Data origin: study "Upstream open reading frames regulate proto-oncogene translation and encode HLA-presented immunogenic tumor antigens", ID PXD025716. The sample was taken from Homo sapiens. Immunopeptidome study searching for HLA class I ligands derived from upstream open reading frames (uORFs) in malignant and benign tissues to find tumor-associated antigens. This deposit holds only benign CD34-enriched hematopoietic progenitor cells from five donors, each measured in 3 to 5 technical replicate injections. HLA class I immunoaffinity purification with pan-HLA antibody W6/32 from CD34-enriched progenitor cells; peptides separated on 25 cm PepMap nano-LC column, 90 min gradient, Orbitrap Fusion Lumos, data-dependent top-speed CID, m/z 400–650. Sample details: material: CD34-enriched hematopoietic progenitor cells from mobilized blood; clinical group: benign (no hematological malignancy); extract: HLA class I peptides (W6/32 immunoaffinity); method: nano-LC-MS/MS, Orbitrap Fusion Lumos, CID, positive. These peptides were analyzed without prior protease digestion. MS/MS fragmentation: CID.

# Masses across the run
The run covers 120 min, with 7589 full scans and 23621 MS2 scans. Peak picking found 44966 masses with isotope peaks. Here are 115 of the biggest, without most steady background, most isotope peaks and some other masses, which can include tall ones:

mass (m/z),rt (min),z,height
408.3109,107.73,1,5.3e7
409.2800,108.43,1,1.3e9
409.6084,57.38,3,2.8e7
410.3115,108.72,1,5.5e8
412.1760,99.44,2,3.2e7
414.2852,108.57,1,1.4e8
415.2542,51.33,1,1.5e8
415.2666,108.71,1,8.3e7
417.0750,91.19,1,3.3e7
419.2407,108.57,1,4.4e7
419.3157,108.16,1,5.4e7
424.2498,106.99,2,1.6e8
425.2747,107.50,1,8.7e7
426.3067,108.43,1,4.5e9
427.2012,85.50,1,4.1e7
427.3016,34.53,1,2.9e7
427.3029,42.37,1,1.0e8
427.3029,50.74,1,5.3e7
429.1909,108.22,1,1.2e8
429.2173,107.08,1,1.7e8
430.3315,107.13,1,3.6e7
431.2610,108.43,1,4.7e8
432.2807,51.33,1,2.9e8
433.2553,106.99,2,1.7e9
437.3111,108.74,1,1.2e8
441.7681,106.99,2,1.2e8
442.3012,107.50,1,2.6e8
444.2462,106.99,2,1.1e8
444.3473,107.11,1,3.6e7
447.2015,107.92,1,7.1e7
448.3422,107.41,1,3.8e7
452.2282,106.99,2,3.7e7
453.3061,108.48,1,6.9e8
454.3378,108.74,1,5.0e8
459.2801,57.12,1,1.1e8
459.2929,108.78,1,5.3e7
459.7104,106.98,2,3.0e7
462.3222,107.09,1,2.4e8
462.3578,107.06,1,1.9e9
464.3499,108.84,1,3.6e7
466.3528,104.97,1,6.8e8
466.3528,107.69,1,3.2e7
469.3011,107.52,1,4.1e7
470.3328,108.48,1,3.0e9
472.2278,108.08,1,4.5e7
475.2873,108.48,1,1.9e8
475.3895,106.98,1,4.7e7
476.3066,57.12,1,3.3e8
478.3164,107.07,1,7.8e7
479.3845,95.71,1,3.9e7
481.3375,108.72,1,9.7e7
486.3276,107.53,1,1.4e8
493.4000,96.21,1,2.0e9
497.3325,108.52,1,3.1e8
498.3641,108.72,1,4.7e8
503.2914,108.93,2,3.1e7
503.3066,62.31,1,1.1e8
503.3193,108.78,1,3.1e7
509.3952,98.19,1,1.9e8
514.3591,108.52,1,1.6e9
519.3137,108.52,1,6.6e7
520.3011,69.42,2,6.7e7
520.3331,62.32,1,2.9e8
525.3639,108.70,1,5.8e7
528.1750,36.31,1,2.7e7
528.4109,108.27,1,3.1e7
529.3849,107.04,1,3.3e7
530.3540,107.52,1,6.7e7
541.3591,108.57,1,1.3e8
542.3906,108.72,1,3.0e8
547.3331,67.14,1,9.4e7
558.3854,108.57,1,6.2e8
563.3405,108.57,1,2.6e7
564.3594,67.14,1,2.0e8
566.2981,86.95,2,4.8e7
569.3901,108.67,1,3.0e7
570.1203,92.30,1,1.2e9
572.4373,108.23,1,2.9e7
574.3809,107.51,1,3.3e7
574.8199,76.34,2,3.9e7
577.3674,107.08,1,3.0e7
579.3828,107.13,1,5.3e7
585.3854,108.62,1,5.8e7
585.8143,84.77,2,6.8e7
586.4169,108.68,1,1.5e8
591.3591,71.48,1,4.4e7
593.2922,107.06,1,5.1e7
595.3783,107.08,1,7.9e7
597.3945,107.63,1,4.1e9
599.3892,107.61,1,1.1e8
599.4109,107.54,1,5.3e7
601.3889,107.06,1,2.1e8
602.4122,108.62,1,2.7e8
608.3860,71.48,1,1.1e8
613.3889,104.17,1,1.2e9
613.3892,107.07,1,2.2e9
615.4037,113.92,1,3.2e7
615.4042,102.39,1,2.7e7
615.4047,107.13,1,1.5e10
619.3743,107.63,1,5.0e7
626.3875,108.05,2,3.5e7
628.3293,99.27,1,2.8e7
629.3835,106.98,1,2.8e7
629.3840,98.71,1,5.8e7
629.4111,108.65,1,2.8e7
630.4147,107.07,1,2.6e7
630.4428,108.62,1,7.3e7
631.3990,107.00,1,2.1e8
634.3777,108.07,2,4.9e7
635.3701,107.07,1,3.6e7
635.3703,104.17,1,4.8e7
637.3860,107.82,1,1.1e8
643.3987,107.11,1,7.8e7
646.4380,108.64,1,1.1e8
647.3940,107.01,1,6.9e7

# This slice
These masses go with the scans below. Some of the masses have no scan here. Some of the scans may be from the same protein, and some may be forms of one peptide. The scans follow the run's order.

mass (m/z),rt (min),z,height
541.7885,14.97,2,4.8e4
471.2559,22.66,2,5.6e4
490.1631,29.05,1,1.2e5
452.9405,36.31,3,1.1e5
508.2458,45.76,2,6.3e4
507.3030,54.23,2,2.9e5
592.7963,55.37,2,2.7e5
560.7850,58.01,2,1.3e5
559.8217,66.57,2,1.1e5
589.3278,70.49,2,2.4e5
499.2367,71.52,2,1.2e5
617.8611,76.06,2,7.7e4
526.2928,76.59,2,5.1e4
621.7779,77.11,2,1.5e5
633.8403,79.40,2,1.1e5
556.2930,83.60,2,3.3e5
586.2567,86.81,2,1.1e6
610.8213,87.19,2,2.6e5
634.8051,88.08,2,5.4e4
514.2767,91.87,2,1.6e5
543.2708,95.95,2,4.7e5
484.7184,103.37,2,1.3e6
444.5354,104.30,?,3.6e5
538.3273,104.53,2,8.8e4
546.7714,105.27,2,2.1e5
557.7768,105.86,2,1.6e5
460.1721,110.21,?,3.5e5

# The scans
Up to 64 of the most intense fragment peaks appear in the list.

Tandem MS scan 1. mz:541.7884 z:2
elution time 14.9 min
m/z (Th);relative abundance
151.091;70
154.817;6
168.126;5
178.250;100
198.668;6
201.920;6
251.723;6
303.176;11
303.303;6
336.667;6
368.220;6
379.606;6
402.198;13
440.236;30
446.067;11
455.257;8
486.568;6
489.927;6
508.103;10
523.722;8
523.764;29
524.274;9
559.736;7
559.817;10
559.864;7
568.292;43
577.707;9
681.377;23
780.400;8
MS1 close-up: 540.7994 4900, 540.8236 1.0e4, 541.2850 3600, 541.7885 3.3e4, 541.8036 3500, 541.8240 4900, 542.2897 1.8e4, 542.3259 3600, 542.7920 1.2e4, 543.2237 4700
Suggested sequence: SSNLIQHQR, probability 80%; alternatively SSNLLQHQR, probability 20%
The sequence fits with Ile and with Leu.
Source protein: Zinc finger protein 22 (ZNF22, P17026) (or a close relative)
Fragment ions (best match):
y2: 303.18
b4: 402.20
y3: 440.24
y4: 568.29
y5: 681.38
b7: 780.40

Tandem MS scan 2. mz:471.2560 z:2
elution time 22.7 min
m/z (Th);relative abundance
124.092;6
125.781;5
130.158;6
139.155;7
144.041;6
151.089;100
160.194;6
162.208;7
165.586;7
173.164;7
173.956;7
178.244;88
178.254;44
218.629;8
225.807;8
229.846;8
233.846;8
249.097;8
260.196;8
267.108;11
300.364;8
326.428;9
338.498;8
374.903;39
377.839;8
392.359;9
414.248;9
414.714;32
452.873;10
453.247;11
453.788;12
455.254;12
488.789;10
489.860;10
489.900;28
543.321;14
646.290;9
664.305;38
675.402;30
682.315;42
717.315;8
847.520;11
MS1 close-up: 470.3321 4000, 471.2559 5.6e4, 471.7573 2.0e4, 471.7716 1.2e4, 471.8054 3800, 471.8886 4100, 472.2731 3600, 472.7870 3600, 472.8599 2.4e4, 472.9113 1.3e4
Suggested sequence: no confident match

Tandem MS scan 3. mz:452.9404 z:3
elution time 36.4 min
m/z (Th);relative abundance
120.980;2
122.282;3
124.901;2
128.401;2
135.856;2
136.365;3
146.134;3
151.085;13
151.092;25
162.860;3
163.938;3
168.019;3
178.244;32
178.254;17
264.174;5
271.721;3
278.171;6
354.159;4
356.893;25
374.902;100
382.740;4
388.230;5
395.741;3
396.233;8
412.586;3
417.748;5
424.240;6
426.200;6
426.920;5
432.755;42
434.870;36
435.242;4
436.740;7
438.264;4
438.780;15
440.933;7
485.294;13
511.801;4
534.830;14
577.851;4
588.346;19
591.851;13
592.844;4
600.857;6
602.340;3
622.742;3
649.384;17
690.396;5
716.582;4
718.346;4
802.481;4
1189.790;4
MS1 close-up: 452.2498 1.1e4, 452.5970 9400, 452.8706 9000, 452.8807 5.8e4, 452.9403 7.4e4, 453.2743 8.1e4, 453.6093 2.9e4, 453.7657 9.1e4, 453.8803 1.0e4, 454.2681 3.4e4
Suggested sequence: RLRELTSIVNR, probability 99%
Source protein: DNA repair and recombination protein RAD54-like (RAD54L, Q92698)
Fragment ions:
b4 2+: 278.17
y3: 388.23
b8 2+: 485.29
b9 2+: 534.83
y5: 588.35
b10 2+: 591.85
y10 2+: 600.86
y7: 802.48

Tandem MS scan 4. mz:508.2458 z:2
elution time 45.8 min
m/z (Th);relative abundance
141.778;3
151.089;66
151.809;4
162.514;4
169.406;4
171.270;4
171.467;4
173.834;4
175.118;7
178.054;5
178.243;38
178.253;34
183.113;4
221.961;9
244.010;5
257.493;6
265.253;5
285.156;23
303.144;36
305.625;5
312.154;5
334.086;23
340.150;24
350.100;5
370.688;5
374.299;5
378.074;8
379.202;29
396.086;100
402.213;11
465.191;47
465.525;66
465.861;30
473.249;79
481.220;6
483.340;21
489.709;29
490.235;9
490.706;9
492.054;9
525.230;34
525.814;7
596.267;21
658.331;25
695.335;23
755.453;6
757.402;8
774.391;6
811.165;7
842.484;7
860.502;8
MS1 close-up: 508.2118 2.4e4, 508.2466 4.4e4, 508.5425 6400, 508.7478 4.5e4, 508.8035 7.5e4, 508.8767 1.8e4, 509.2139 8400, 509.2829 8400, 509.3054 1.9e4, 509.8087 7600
Suggested sequence: EEVGQAVHF, probability 99%
Source protein: Intraflagellar transport protein 140 homolog (IFT140, Q96RY7)
Fragment ions:
internal VGQ: 285.16
y2: 303.14
b3-H2O: 340.15
y7-NH3 2+: 370.69
y7 2+: 379.20
y3: 402.21
y4: 473.25
b5-H2O: 525.23
b6-H2O: 596.27
y6: 658.33
b7-H2O: 695.34
y7: 757.40

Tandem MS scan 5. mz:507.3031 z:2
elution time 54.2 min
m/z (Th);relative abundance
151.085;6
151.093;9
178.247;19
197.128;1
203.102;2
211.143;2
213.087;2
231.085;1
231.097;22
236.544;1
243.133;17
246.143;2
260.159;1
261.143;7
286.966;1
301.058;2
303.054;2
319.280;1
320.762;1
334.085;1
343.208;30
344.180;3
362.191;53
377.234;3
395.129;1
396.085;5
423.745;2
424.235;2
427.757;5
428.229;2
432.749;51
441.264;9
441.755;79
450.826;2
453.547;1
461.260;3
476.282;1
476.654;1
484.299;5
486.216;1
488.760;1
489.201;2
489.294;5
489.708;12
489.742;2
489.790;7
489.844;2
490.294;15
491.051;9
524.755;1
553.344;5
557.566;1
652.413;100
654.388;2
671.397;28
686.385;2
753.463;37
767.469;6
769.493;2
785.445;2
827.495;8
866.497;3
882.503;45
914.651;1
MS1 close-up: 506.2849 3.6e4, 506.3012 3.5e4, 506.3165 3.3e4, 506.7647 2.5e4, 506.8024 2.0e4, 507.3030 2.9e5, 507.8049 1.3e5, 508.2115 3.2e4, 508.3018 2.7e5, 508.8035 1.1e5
Suggested sequence: SVRPLVTEL, probability 99%
Source protein: Nuclear pore complex protein Nup107 (NUP107, P57740)
Fragment ions:
internal TE-CO: 203.10
internal PL: 211.14
internal TE-H2O: 213.09
internal TE: 231.10
y2-H2O: 243.13
y2: 261.14
b3: 343.21
y3-H2O: 344.18
y3: 362.19
b7 2+: 377.23
b8-H2O 2+: 432.75
b8 2+: 441.76
y4: 461.26
b5: 553.34
b6: 652.41
y6: 671.40
b7: 753.46
y7: 827.50
b8: 882.50

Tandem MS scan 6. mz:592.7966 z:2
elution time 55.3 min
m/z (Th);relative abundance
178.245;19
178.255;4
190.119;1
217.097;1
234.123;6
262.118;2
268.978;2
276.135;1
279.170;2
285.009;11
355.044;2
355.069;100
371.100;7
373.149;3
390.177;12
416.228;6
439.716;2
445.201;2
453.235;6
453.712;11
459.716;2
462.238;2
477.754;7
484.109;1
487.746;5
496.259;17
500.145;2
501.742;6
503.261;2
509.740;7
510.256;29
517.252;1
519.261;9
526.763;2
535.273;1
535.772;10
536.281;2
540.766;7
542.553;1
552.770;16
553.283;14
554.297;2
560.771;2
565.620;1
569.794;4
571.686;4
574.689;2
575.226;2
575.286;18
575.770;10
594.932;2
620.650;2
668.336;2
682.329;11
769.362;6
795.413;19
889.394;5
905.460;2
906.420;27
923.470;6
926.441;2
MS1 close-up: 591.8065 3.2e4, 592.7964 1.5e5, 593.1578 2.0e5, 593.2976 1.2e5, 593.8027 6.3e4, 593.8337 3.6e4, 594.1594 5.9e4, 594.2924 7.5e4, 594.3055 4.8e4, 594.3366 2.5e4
Suggested sequence: NFQIEHHLF, probability 99%
Source protein: Acyl-CoA 6-desaturase (FADS2, O95864) (or a close relative)
Fragment ions:
a2: 234.12
b2: 262.12
internal FQ: 276.14
y2: 279.17
b3-NH3: 373.15
b3: 390.18
y3: 416.23
b7-NH3 2+: 445.20
y7-H2O 2+: 453.24
b7 2+: 453.71
y7 2+: 462.24
b8-NH3 2+: 501.74
b4: 503.26
b8 2+: 510.26
internal IEHH: 517.25
y8-H2O 2+: 526.76
y4-H2O: 535.27
y8 2+: 535.77
y4: 553.28
y5: 682.33
b6: 769.36
y6: 795.41
b7-NH3: 889.39
y7-H2O: 905.46
b7: 906.42
y7: 923.47

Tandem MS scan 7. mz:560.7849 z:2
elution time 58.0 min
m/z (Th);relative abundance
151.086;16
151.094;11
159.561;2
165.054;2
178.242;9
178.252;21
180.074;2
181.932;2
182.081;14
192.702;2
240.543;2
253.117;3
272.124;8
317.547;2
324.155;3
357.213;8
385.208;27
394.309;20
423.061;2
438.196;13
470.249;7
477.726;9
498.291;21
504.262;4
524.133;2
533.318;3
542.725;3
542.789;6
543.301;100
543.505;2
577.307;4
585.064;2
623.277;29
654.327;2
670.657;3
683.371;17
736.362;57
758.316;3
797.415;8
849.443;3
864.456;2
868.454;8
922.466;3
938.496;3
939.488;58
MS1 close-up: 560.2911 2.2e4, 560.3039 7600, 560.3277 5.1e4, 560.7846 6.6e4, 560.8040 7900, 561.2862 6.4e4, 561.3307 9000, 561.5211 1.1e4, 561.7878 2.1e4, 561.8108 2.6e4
Suggested sequence: AEAILGQNAAY, probability 99%
Source protein: Replication protein A 70 kDa DNA-binding subunit (RPA1, P27694)
Fragment ions:
y1: 182.08
y2: 253.12
b3: 272.12
y3: 324.16
a4: 357.21
b4: 385.21
y4: 438.20
b5: 498.29
y6: 623.28
b7: 683.37
y7: 736.36
b8: 797.42
y8: 849.44
b9: 868.45
b10-NH3: 922.47
b10: 939.49

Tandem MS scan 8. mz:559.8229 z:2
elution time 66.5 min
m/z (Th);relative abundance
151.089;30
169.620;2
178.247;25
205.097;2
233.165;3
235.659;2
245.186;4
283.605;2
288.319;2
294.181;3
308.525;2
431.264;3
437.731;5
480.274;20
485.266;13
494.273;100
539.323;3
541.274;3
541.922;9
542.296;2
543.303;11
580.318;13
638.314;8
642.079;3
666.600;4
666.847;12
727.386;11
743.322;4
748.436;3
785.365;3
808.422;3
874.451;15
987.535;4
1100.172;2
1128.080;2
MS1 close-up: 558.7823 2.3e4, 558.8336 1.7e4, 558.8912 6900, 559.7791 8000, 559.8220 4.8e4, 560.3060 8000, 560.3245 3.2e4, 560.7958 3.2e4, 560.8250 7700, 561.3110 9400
Suggested sequence: KTNHVFFLL, probability 90%
Source protein: Acyl-CoA 6-desaturase (FADS2, O95864)
Fragment ions:
y2: 245.19
b7 2+: 437.73
b8-H2O 2+: 485.27
b8 2+: 494.27
y4: 539.32
b5: 580.32
b6: 727.39
b7: 874.45
b8: 987.54

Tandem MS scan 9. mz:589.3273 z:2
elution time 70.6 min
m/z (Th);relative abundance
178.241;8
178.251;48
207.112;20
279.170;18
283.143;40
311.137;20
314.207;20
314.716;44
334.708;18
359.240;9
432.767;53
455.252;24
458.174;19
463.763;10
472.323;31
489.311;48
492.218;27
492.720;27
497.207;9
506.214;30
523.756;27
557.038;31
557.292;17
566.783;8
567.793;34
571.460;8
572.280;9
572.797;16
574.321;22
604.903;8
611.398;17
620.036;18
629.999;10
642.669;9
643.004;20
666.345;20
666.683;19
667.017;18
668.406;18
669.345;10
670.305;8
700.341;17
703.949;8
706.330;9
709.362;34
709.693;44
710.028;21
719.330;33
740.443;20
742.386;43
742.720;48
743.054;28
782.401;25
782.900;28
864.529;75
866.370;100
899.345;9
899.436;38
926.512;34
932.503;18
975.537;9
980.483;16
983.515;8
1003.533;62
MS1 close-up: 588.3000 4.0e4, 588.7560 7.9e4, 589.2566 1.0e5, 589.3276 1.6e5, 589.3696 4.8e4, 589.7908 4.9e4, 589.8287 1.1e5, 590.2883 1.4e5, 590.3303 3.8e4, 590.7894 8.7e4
Suggested sequence: SFWERLLAR, probability 99%
Source protein: Proteasome subunit beta type-5 (PSMB5, P28074)
Fragment ions:
a2: 207.11
y5 2+: 314.72
y3: 359.24
y7-NH3 2+: 463.76
y4: 472.32
y5-NH3: 611.40
b5: 706.33
y6-NH3: 740.44
y7-NH3: 926.51
b7: 932.50
a8: 975.54
b8: 1003.53

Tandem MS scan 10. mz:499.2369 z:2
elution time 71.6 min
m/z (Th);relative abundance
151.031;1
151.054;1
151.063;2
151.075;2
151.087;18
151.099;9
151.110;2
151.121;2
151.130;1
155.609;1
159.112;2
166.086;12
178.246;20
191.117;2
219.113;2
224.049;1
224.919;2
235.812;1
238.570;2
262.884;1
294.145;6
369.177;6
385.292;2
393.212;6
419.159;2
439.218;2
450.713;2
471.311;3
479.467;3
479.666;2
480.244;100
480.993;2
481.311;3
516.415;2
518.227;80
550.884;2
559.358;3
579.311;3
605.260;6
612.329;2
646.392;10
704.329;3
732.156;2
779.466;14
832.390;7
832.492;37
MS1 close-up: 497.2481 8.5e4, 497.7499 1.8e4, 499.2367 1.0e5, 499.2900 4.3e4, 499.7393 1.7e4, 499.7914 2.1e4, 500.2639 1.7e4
Suggested sequence: AEMSVSVQF, probability 99%
Source protein: Lysine-specific demethylase 2B (KDM2B, Q8NHM5)
Fragment ions:
y1: 166.09
y2: 294.15
y3: 393.21
b4: 419.16
y4: 480.24
b5: 518.23
y5: 579.31
b6: 605.26
b7: 704.33
b8: 832.39
Looks chimeric with: AFLKVSSVF (2+, m/z 499.29): b2 219.11, y4 439.22, b5 559.36, b6 646.39, y7 779.47, b8 832.49

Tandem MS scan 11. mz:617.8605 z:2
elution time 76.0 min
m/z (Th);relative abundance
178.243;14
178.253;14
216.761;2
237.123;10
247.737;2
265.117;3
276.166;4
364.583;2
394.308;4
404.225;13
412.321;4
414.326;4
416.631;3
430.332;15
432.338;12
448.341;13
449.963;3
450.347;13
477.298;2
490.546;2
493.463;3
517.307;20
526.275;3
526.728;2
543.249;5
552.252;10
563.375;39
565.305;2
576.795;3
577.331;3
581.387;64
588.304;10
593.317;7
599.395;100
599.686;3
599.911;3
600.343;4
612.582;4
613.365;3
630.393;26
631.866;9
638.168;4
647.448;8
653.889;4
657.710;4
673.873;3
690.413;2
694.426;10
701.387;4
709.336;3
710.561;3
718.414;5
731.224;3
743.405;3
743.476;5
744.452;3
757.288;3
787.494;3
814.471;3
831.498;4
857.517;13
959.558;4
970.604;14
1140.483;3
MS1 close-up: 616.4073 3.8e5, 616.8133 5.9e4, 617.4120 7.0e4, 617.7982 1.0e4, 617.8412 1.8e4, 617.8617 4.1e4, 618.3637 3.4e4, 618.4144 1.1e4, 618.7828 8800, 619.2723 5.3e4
Suggested sequence: TYLNILLQTR, probability 99%
Source protein: Serine/threonine-protein phosphatase 1 regulatory subunit 10 (PPP1R10, Q96QC0)
Fragment ions:
a2: 237.12
b2: 265.12
y2: 276.17
y3: 404.23
y8-NH3 2+: 477.30
y4: 517.31
b5-NH3: 588.30
y5-NH3: 613.37
y5: 630.39
a6: 690.41
b6-NH3: 701.39
b6: 718.41
y6: 743.48
b7-NH3: 814.47
b7: 831.50
y7: 857.52
b8: 959.56
y8: 970.60

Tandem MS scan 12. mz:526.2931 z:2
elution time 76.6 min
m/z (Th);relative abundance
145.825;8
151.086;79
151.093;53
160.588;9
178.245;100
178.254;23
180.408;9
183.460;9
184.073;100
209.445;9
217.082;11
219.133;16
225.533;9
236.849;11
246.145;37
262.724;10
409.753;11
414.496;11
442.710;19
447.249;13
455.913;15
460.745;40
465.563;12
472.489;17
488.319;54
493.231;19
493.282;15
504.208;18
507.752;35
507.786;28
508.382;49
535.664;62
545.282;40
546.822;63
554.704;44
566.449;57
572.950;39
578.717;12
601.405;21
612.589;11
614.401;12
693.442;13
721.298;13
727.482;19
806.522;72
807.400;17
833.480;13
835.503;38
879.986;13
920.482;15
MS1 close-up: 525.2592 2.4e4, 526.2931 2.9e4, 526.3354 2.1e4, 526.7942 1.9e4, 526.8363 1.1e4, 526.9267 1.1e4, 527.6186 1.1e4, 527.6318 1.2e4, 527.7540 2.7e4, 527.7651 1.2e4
Suggested sequence: SESFISRLL, probability 90%
Source protein: Rabankyrin-5 (ANKFY1, Q9P2R3)
Fragment ions:
b2: 217.08
b8 2+: 460.75
y4: 488.32
y5: 601.41
b7: 807.40
y7: 835.50
b8: 920.48

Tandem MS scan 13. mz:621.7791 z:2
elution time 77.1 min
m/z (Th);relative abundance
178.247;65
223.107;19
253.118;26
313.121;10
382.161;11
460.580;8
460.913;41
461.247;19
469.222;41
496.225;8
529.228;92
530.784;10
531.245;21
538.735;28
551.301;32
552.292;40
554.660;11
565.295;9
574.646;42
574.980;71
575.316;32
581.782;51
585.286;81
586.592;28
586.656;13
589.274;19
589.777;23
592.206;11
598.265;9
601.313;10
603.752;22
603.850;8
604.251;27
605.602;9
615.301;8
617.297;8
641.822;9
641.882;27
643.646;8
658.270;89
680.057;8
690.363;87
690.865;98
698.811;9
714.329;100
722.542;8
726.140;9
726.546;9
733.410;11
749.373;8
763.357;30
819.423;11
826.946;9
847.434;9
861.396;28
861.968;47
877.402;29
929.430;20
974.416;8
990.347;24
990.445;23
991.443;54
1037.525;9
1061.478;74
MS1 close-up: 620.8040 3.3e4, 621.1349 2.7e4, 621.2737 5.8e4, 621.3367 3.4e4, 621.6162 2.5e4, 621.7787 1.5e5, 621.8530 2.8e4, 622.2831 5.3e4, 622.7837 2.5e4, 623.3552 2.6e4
Suggested sequence: EEVNIEFEAY, probability 99%
Source protein: BRCA2 and CDKN1A-interacting protein (BCCIP, Q9P287)
Fragment ions:
y2: 253.12
y3: 382.16
y4: 529.23
b5: 585.29
y5: 658.27
b6: 714.33
b7: 861.40
b8: 990.45
b9: 1061.48
Looks chimeric with: SYNNFFRM(+15.99)F (2+, m/z 621.27): y2 313.12, y3 469.22, y5 763.36, y6 877.40, b7 929.43, y7 991.44

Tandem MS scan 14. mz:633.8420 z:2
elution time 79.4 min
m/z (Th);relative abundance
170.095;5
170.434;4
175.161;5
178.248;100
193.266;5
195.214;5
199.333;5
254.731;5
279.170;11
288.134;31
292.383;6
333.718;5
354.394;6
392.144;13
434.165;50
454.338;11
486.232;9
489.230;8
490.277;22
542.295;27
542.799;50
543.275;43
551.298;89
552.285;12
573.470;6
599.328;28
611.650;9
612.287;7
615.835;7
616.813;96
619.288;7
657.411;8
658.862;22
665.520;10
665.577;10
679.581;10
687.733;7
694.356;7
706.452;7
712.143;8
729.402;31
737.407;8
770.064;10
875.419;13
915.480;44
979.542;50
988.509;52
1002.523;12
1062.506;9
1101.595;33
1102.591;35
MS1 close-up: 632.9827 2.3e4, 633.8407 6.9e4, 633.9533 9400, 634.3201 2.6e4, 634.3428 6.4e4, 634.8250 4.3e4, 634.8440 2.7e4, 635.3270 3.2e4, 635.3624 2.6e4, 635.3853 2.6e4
Suggested sequence: TWSADSKVLLF, probability 95%
Source protein: WD repeat-containing protein 35 (WDR35, Q9P2L0)
Fragment ions:
y2: 279.17
b2: 288.13
internal KVLL: 454.34
y9 2+: 490.28
b10-H2O 2+: 542.30
b10 2+: 551.30
y6: 706.45
b8: 875.42
y9: 979.54
b9: 988.51
b10: 1101.60
b10 iso1: 1102.59

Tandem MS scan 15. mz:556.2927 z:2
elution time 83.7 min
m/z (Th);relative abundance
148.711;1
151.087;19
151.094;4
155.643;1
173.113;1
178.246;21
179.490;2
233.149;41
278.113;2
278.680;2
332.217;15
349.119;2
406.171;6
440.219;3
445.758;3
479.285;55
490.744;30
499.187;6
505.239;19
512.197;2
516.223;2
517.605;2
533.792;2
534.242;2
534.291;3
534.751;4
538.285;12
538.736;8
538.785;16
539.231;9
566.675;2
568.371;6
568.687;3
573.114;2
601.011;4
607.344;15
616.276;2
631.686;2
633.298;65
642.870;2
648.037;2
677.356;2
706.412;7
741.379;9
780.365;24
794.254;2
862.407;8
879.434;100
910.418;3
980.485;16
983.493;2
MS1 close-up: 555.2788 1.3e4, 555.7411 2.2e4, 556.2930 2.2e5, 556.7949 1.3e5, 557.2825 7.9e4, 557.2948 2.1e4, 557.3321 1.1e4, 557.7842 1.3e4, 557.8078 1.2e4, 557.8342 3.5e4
Suggested sequence: NYQVQFVTL, probability 99%
Source protein: General transcription factor 3C polypeptide 4 (GTF3C4, Q9UKN8)
Fragment ions:
y2: 233.15
b2: 278.11
y3: 332.22
b3: 406.17
y4: 479.29
b4: 505.24
y5: 607.34
b5-NH3: 616.28
b5: 633.30
y6: 706.41
b6: 780.37
b7-NH3: 862.41
b7: 879.43
b8: 980.49

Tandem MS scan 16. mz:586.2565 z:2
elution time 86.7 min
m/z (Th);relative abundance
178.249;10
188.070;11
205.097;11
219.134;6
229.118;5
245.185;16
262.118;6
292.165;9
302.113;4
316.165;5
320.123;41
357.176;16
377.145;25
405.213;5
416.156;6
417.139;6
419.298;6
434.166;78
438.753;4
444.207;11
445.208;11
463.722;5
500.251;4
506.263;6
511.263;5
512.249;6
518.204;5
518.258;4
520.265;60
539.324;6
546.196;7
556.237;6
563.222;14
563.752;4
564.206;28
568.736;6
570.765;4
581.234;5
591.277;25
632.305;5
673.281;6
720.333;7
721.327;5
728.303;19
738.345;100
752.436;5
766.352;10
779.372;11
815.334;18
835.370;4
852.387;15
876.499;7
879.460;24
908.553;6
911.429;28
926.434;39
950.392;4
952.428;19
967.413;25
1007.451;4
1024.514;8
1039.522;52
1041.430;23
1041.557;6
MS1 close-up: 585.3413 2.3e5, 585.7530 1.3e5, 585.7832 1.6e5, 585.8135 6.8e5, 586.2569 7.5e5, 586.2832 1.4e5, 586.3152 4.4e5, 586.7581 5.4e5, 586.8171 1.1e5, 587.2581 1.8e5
Suggested sequence: VEQSFFNDW, probability 99%
Source protein: Acyl-CoA 6-desaturase (FADS2, O95864)
Fragment ions:
y1: 205.10
b2: 229.12
internal FN: 262.12
y2-H2O: 302.11
y2: 320.12
b3: 357.18
internal FND: 377.15
y3-H2O: 416.16
y3-NH3: 417.14
y3: 434.17
b4: 444.21
y4-H2O: 563.22
y4-NH3: 564.21
y4: 581.23
b5: 591.28
b6-H2O: 720.33
y5: 728.30
b6: 738.35
y6: 815.33
b7: 852.39
b8-NH3: 950.39
b8: 967.41
Looks chimeric with: KYPENFFLL (2+, m/z 585.81): y2 245.19, b2 292.17, b4 518.26, y4 539.32, b5 632.31, b6 779.37, y7 879.46, b7 926.43, b8 1039.52

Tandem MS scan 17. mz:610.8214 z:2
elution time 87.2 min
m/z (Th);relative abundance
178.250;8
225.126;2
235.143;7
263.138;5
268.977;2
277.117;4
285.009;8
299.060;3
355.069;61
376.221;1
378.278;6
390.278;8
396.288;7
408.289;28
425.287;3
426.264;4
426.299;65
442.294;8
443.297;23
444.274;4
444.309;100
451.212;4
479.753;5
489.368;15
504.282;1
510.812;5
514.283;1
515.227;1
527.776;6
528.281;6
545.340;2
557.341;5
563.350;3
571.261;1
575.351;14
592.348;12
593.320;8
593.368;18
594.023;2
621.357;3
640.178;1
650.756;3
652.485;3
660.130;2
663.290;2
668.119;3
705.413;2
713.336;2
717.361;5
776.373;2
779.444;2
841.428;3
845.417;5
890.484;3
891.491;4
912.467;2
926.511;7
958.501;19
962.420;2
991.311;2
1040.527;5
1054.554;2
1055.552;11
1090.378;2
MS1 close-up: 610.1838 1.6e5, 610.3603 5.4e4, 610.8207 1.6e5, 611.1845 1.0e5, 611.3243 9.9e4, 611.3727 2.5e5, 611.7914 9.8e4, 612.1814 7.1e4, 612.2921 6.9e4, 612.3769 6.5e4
Suggested sequence: YVIQKFFEF, probability 99%
Source protein: Pumilio homolog 1 (PUM1, Q14671) (or a close relative)
Fragment ions:
a2: 235.14
b2: 263.14
y2-H2O: 277.12
b3: 376.22
y7 2+: 479.75
b4: 504.28
b8 2+: 528.28
y5: 717.36
b6: 779.44
y6: 845.42
b7: 926.51
y7: 958.50
b8: 1055.55

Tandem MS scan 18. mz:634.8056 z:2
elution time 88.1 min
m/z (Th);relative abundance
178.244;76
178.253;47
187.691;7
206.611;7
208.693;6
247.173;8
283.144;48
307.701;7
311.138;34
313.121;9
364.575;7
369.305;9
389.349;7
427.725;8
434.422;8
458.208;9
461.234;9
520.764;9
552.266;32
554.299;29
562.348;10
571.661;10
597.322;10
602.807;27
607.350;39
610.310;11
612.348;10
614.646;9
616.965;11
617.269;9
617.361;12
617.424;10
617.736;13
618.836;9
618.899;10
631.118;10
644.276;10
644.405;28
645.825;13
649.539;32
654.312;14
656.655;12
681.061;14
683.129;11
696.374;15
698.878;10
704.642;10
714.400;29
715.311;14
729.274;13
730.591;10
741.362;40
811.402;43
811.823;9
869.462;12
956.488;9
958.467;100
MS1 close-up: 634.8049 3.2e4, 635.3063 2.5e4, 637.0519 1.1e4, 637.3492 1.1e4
Suggested sequence: YFFDAAKLM(+15.99)F, probability 99%
Source protein: WD repeat-containing protein 35 (WDR35, Q9P2L0)
Fragment ions:
a2: 283.14
b2: 311.14
y2: 313.12
b3: 458.21
b9 2+: 552.27
y4: 554.30
prec-CH4SO 2+: 602.81
b5: 644.28
y6: 696.37
b6: 715.31
y7: 811.40
b8: 956.49
y8: 958.47

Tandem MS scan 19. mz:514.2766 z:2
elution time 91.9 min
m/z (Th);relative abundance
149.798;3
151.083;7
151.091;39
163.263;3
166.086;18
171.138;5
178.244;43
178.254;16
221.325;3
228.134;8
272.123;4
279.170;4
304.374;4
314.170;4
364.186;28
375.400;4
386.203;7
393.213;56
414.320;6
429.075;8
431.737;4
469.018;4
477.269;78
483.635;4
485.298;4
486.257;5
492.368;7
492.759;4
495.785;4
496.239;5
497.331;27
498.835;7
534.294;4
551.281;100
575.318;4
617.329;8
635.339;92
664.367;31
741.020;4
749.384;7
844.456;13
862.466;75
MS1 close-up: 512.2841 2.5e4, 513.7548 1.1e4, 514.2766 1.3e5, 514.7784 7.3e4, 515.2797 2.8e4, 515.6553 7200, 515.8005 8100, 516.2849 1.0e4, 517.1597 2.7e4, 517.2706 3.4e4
Suggested sequence: SYLIGTNLF, probability 50%; alternatively SYLIGTNIF, probability 50%
The sequence fits with Ile and with Leu.
Source protein: Chromaffin granule amine transporter (SLC18A1, P54219) (or a close relative)
Fragment ions (best match):
y1: 166.09
internal NL: 228.13
y2: 279.17
b3: 364.19
internal IGTN: 386.20
y3: 393.21
b4: 477.27
b5: 534.29
y5: 551.28
b6-H2O: 617.33
b6: 635.34
y6: 664.37
b7: 749.38
b8-H2O: 844.46
b8: 862.47

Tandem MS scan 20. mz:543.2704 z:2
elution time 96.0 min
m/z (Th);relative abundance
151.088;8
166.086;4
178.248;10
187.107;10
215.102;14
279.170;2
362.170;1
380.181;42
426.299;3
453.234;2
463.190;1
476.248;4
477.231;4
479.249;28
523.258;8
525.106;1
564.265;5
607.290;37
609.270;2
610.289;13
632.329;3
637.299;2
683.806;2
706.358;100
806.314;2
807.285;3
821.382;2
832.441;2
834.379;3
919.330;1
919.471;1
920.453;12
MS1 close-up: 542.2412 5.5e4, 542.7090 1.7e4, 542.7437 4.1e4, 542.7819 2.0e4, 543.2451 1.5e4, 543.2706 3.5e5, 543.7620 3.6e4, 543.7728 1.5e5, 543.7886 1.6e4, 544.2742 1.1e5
Suggested sequence: AYQLMVDVF, probability 99%
Source protein: Pumilio homolog 1 (PUM1, Q14671)
Fragment ions:
y1: 166.09
internal VD-CO: 187.11
internal VD: 215.10
y3-H2O: 362.17
y3: 380.18
b4: 476.25
y4: 479.25
b5: 607.29
y5: 610.29
b6: 706.36
b7: 821.38
b8: 920.45

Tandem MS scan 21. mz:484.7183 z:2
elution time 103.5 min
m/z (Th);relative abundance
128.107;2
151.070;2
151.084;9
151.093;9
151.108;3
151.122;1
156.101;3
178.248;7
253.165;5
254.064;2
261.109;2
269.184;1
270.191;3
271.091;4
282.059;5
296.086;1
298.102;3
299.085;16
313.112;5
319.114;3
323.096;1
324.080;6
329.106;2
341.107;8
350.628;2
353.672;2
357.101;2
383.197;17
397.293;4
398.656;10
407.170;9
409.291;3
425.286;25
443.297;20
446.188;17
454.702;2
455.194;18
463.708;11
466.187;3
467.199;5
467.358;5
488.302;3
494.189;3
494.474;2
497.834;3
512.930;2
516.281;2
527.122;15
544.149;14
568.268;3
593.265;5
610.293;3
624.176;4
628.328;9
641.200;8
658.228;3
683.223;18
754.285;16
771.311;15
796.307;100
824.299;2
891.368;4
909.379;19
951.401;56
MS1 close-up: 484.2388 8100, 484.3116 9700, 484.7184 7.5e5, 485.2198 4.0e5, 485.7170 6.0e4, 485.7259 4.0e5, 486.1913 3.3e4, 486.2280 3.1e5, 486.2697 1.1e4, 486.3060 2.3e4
Suggested sequence: unidentified

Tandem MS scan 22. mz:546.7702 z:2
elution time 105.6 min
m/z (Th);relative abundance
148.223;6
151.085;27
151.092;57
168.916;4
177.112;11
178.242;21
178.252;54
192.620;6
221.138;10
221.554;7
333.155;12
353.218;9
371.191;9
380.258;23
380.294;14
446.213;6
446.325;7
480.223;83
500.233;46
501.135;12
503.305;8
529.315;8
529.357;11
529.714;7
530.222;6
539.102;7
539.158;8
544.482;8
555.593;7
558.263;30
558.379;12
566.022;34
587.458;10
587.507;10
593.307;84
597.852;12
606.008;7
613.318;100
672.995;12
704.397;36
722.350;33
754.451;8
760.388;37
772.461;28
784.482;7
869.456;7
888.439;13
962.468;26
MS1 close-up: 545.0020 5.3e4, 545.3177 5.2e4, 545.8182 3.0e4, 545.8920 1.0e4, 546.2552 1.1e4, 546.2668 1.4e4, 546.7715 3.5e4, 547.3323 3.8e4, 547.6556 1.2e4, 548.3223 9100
Suggested sequence: GELAELFQW, probability 99%
Source protein: dCTP pyrophosphatase 1 (DCTPP1, Q9H773)
Fragment ions:
y2: 333.16
b4: 371.19
y3: 480.22
b5: 500.23
y4: 593.31
b6: 613.32
y5: 722.35
b7: 760.39
b8: 888.44

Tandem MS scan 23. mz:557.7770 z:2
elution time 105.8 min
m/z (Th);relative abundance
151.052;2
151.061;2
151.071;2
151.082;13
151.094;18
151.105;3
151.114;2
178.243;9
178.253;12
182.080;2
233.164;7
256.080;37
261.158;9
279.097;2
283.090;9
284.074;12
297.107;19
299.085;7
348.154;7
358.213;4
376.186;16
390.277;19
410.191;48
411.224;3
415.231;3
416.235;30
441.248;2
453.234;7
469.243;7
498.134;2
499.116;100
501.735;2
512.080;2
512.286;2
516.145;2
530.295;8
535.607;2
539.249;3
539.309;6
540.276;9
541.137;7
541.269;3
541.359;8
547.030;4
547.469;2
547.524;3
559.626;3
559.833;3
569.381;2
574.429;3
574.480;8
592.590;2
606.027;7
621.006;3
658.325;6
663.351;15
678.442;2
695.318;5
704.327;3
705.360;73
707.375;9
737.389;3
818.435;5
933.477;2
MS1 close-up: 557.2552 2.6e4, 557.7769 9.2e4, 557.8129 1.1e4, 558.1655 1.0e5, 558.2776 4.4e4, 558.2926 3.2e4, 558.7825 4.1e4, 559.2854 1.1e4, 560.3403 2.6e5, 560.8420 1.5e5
Suggested sequence: AEPLFFLDY, probability 95%
Source protein: Trifunctional purine biosynthetic protein adenosine-3 (GART, P22102)
Fragment ions:
y1: 182.08
y2-H2O: 279.10
y2: 297.11
internal PLF: 358.21
internal FLD: 376.19
y3: 410.19
b4: 411.22
y4-H2O: 539.25
b5-H2O: 540.28
y5: 704.33
b6: 705.36
b7: 818.44
b8: 933.48

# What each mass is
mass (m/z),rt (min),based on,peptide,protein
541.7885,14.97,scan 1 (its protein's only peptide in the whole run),SSNLIQHQR (I or L uncertain),ZNF22 (or a close relative) (rests on one peptide)
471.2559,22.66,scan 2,no label,-
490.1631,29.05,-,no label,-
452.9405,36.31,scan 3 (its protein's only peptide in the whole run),RLRELTSIVNR,RAD54L (rests on one peptide)
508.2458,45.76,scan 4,EEVGQAVHF,IFT140
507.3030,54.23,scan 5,SVRPLVTEL,NUP107
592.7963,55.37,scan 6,NFQIEHHLF,FADS2 (or a close relative)
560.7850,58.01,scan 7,AEAILGQNAAY,RPA1
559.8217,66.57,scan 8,KTNHVFFLL,FADS2
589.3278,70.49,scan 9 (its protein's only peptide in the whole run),SFWERLLAR,PSMB5 (rests on one peptide)
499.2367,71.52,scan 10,AEMSVSVQF,KDM2B
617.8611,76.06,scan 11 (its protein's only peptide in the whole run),TYLNILLQTR,PPP1R10 (rests on one peptide)
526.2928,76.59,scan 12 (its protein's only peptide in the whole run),SESFISRLL,ANKFY1 (rests on one peptide)
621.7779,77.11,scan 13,EEVNIEFEAY,BCCIP
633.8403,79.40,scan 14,TWSADSKVLLF,WDR35
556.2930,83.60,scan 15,NYQVQFVTL,GTF3C4
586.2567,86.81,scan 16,VEQSFFNDW,FADS2
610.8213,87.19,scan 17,YVIQKFFEF,PUM1 (or a close relative)
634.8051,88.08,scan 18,YFFDAAKLM(+15.99)F,WDR35
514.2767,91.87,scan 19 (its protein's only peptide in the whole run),SYLIGTNLF (I or L uncertain),SLC18A1 (or a close relative) (rests on one peptide)
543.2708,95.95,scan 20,AYQLMVDVF,PUM1
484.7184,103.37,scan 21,no label,-
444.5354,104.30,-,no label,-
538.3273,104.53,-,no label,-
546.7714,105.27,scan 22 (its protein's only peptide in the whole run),GELAELFQW,DCTPP1 (rests on one peptide)
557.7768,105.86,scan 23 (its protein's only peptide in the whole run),AEPLFFLDY,GART (rests on one peptide)
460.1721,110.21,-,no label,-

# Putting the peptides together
- Scans 6, 8 and 16: 3 peptides of Acyl-CoA 6-desaturase (FADS2, O95864). These scans cover residues 127-135, 366-374 and 380-388 of its 444 residues. 1 of the peptides could also come from a close relative.
- Scans 14 and 18: 2 peptides of WD repeat-containing protein 35 (WDR35, Q9P2L0). These scans cover residues 163-173 and 942-951 of its 1181 residues.
- Scans 17 and 20: 2 peptides of Pumilio homolog 1 (PUM1, Q14671). These scans cover residues 889-897 and 900-908 of its 1186 residues. 1 of the peptides could also come from a close relative.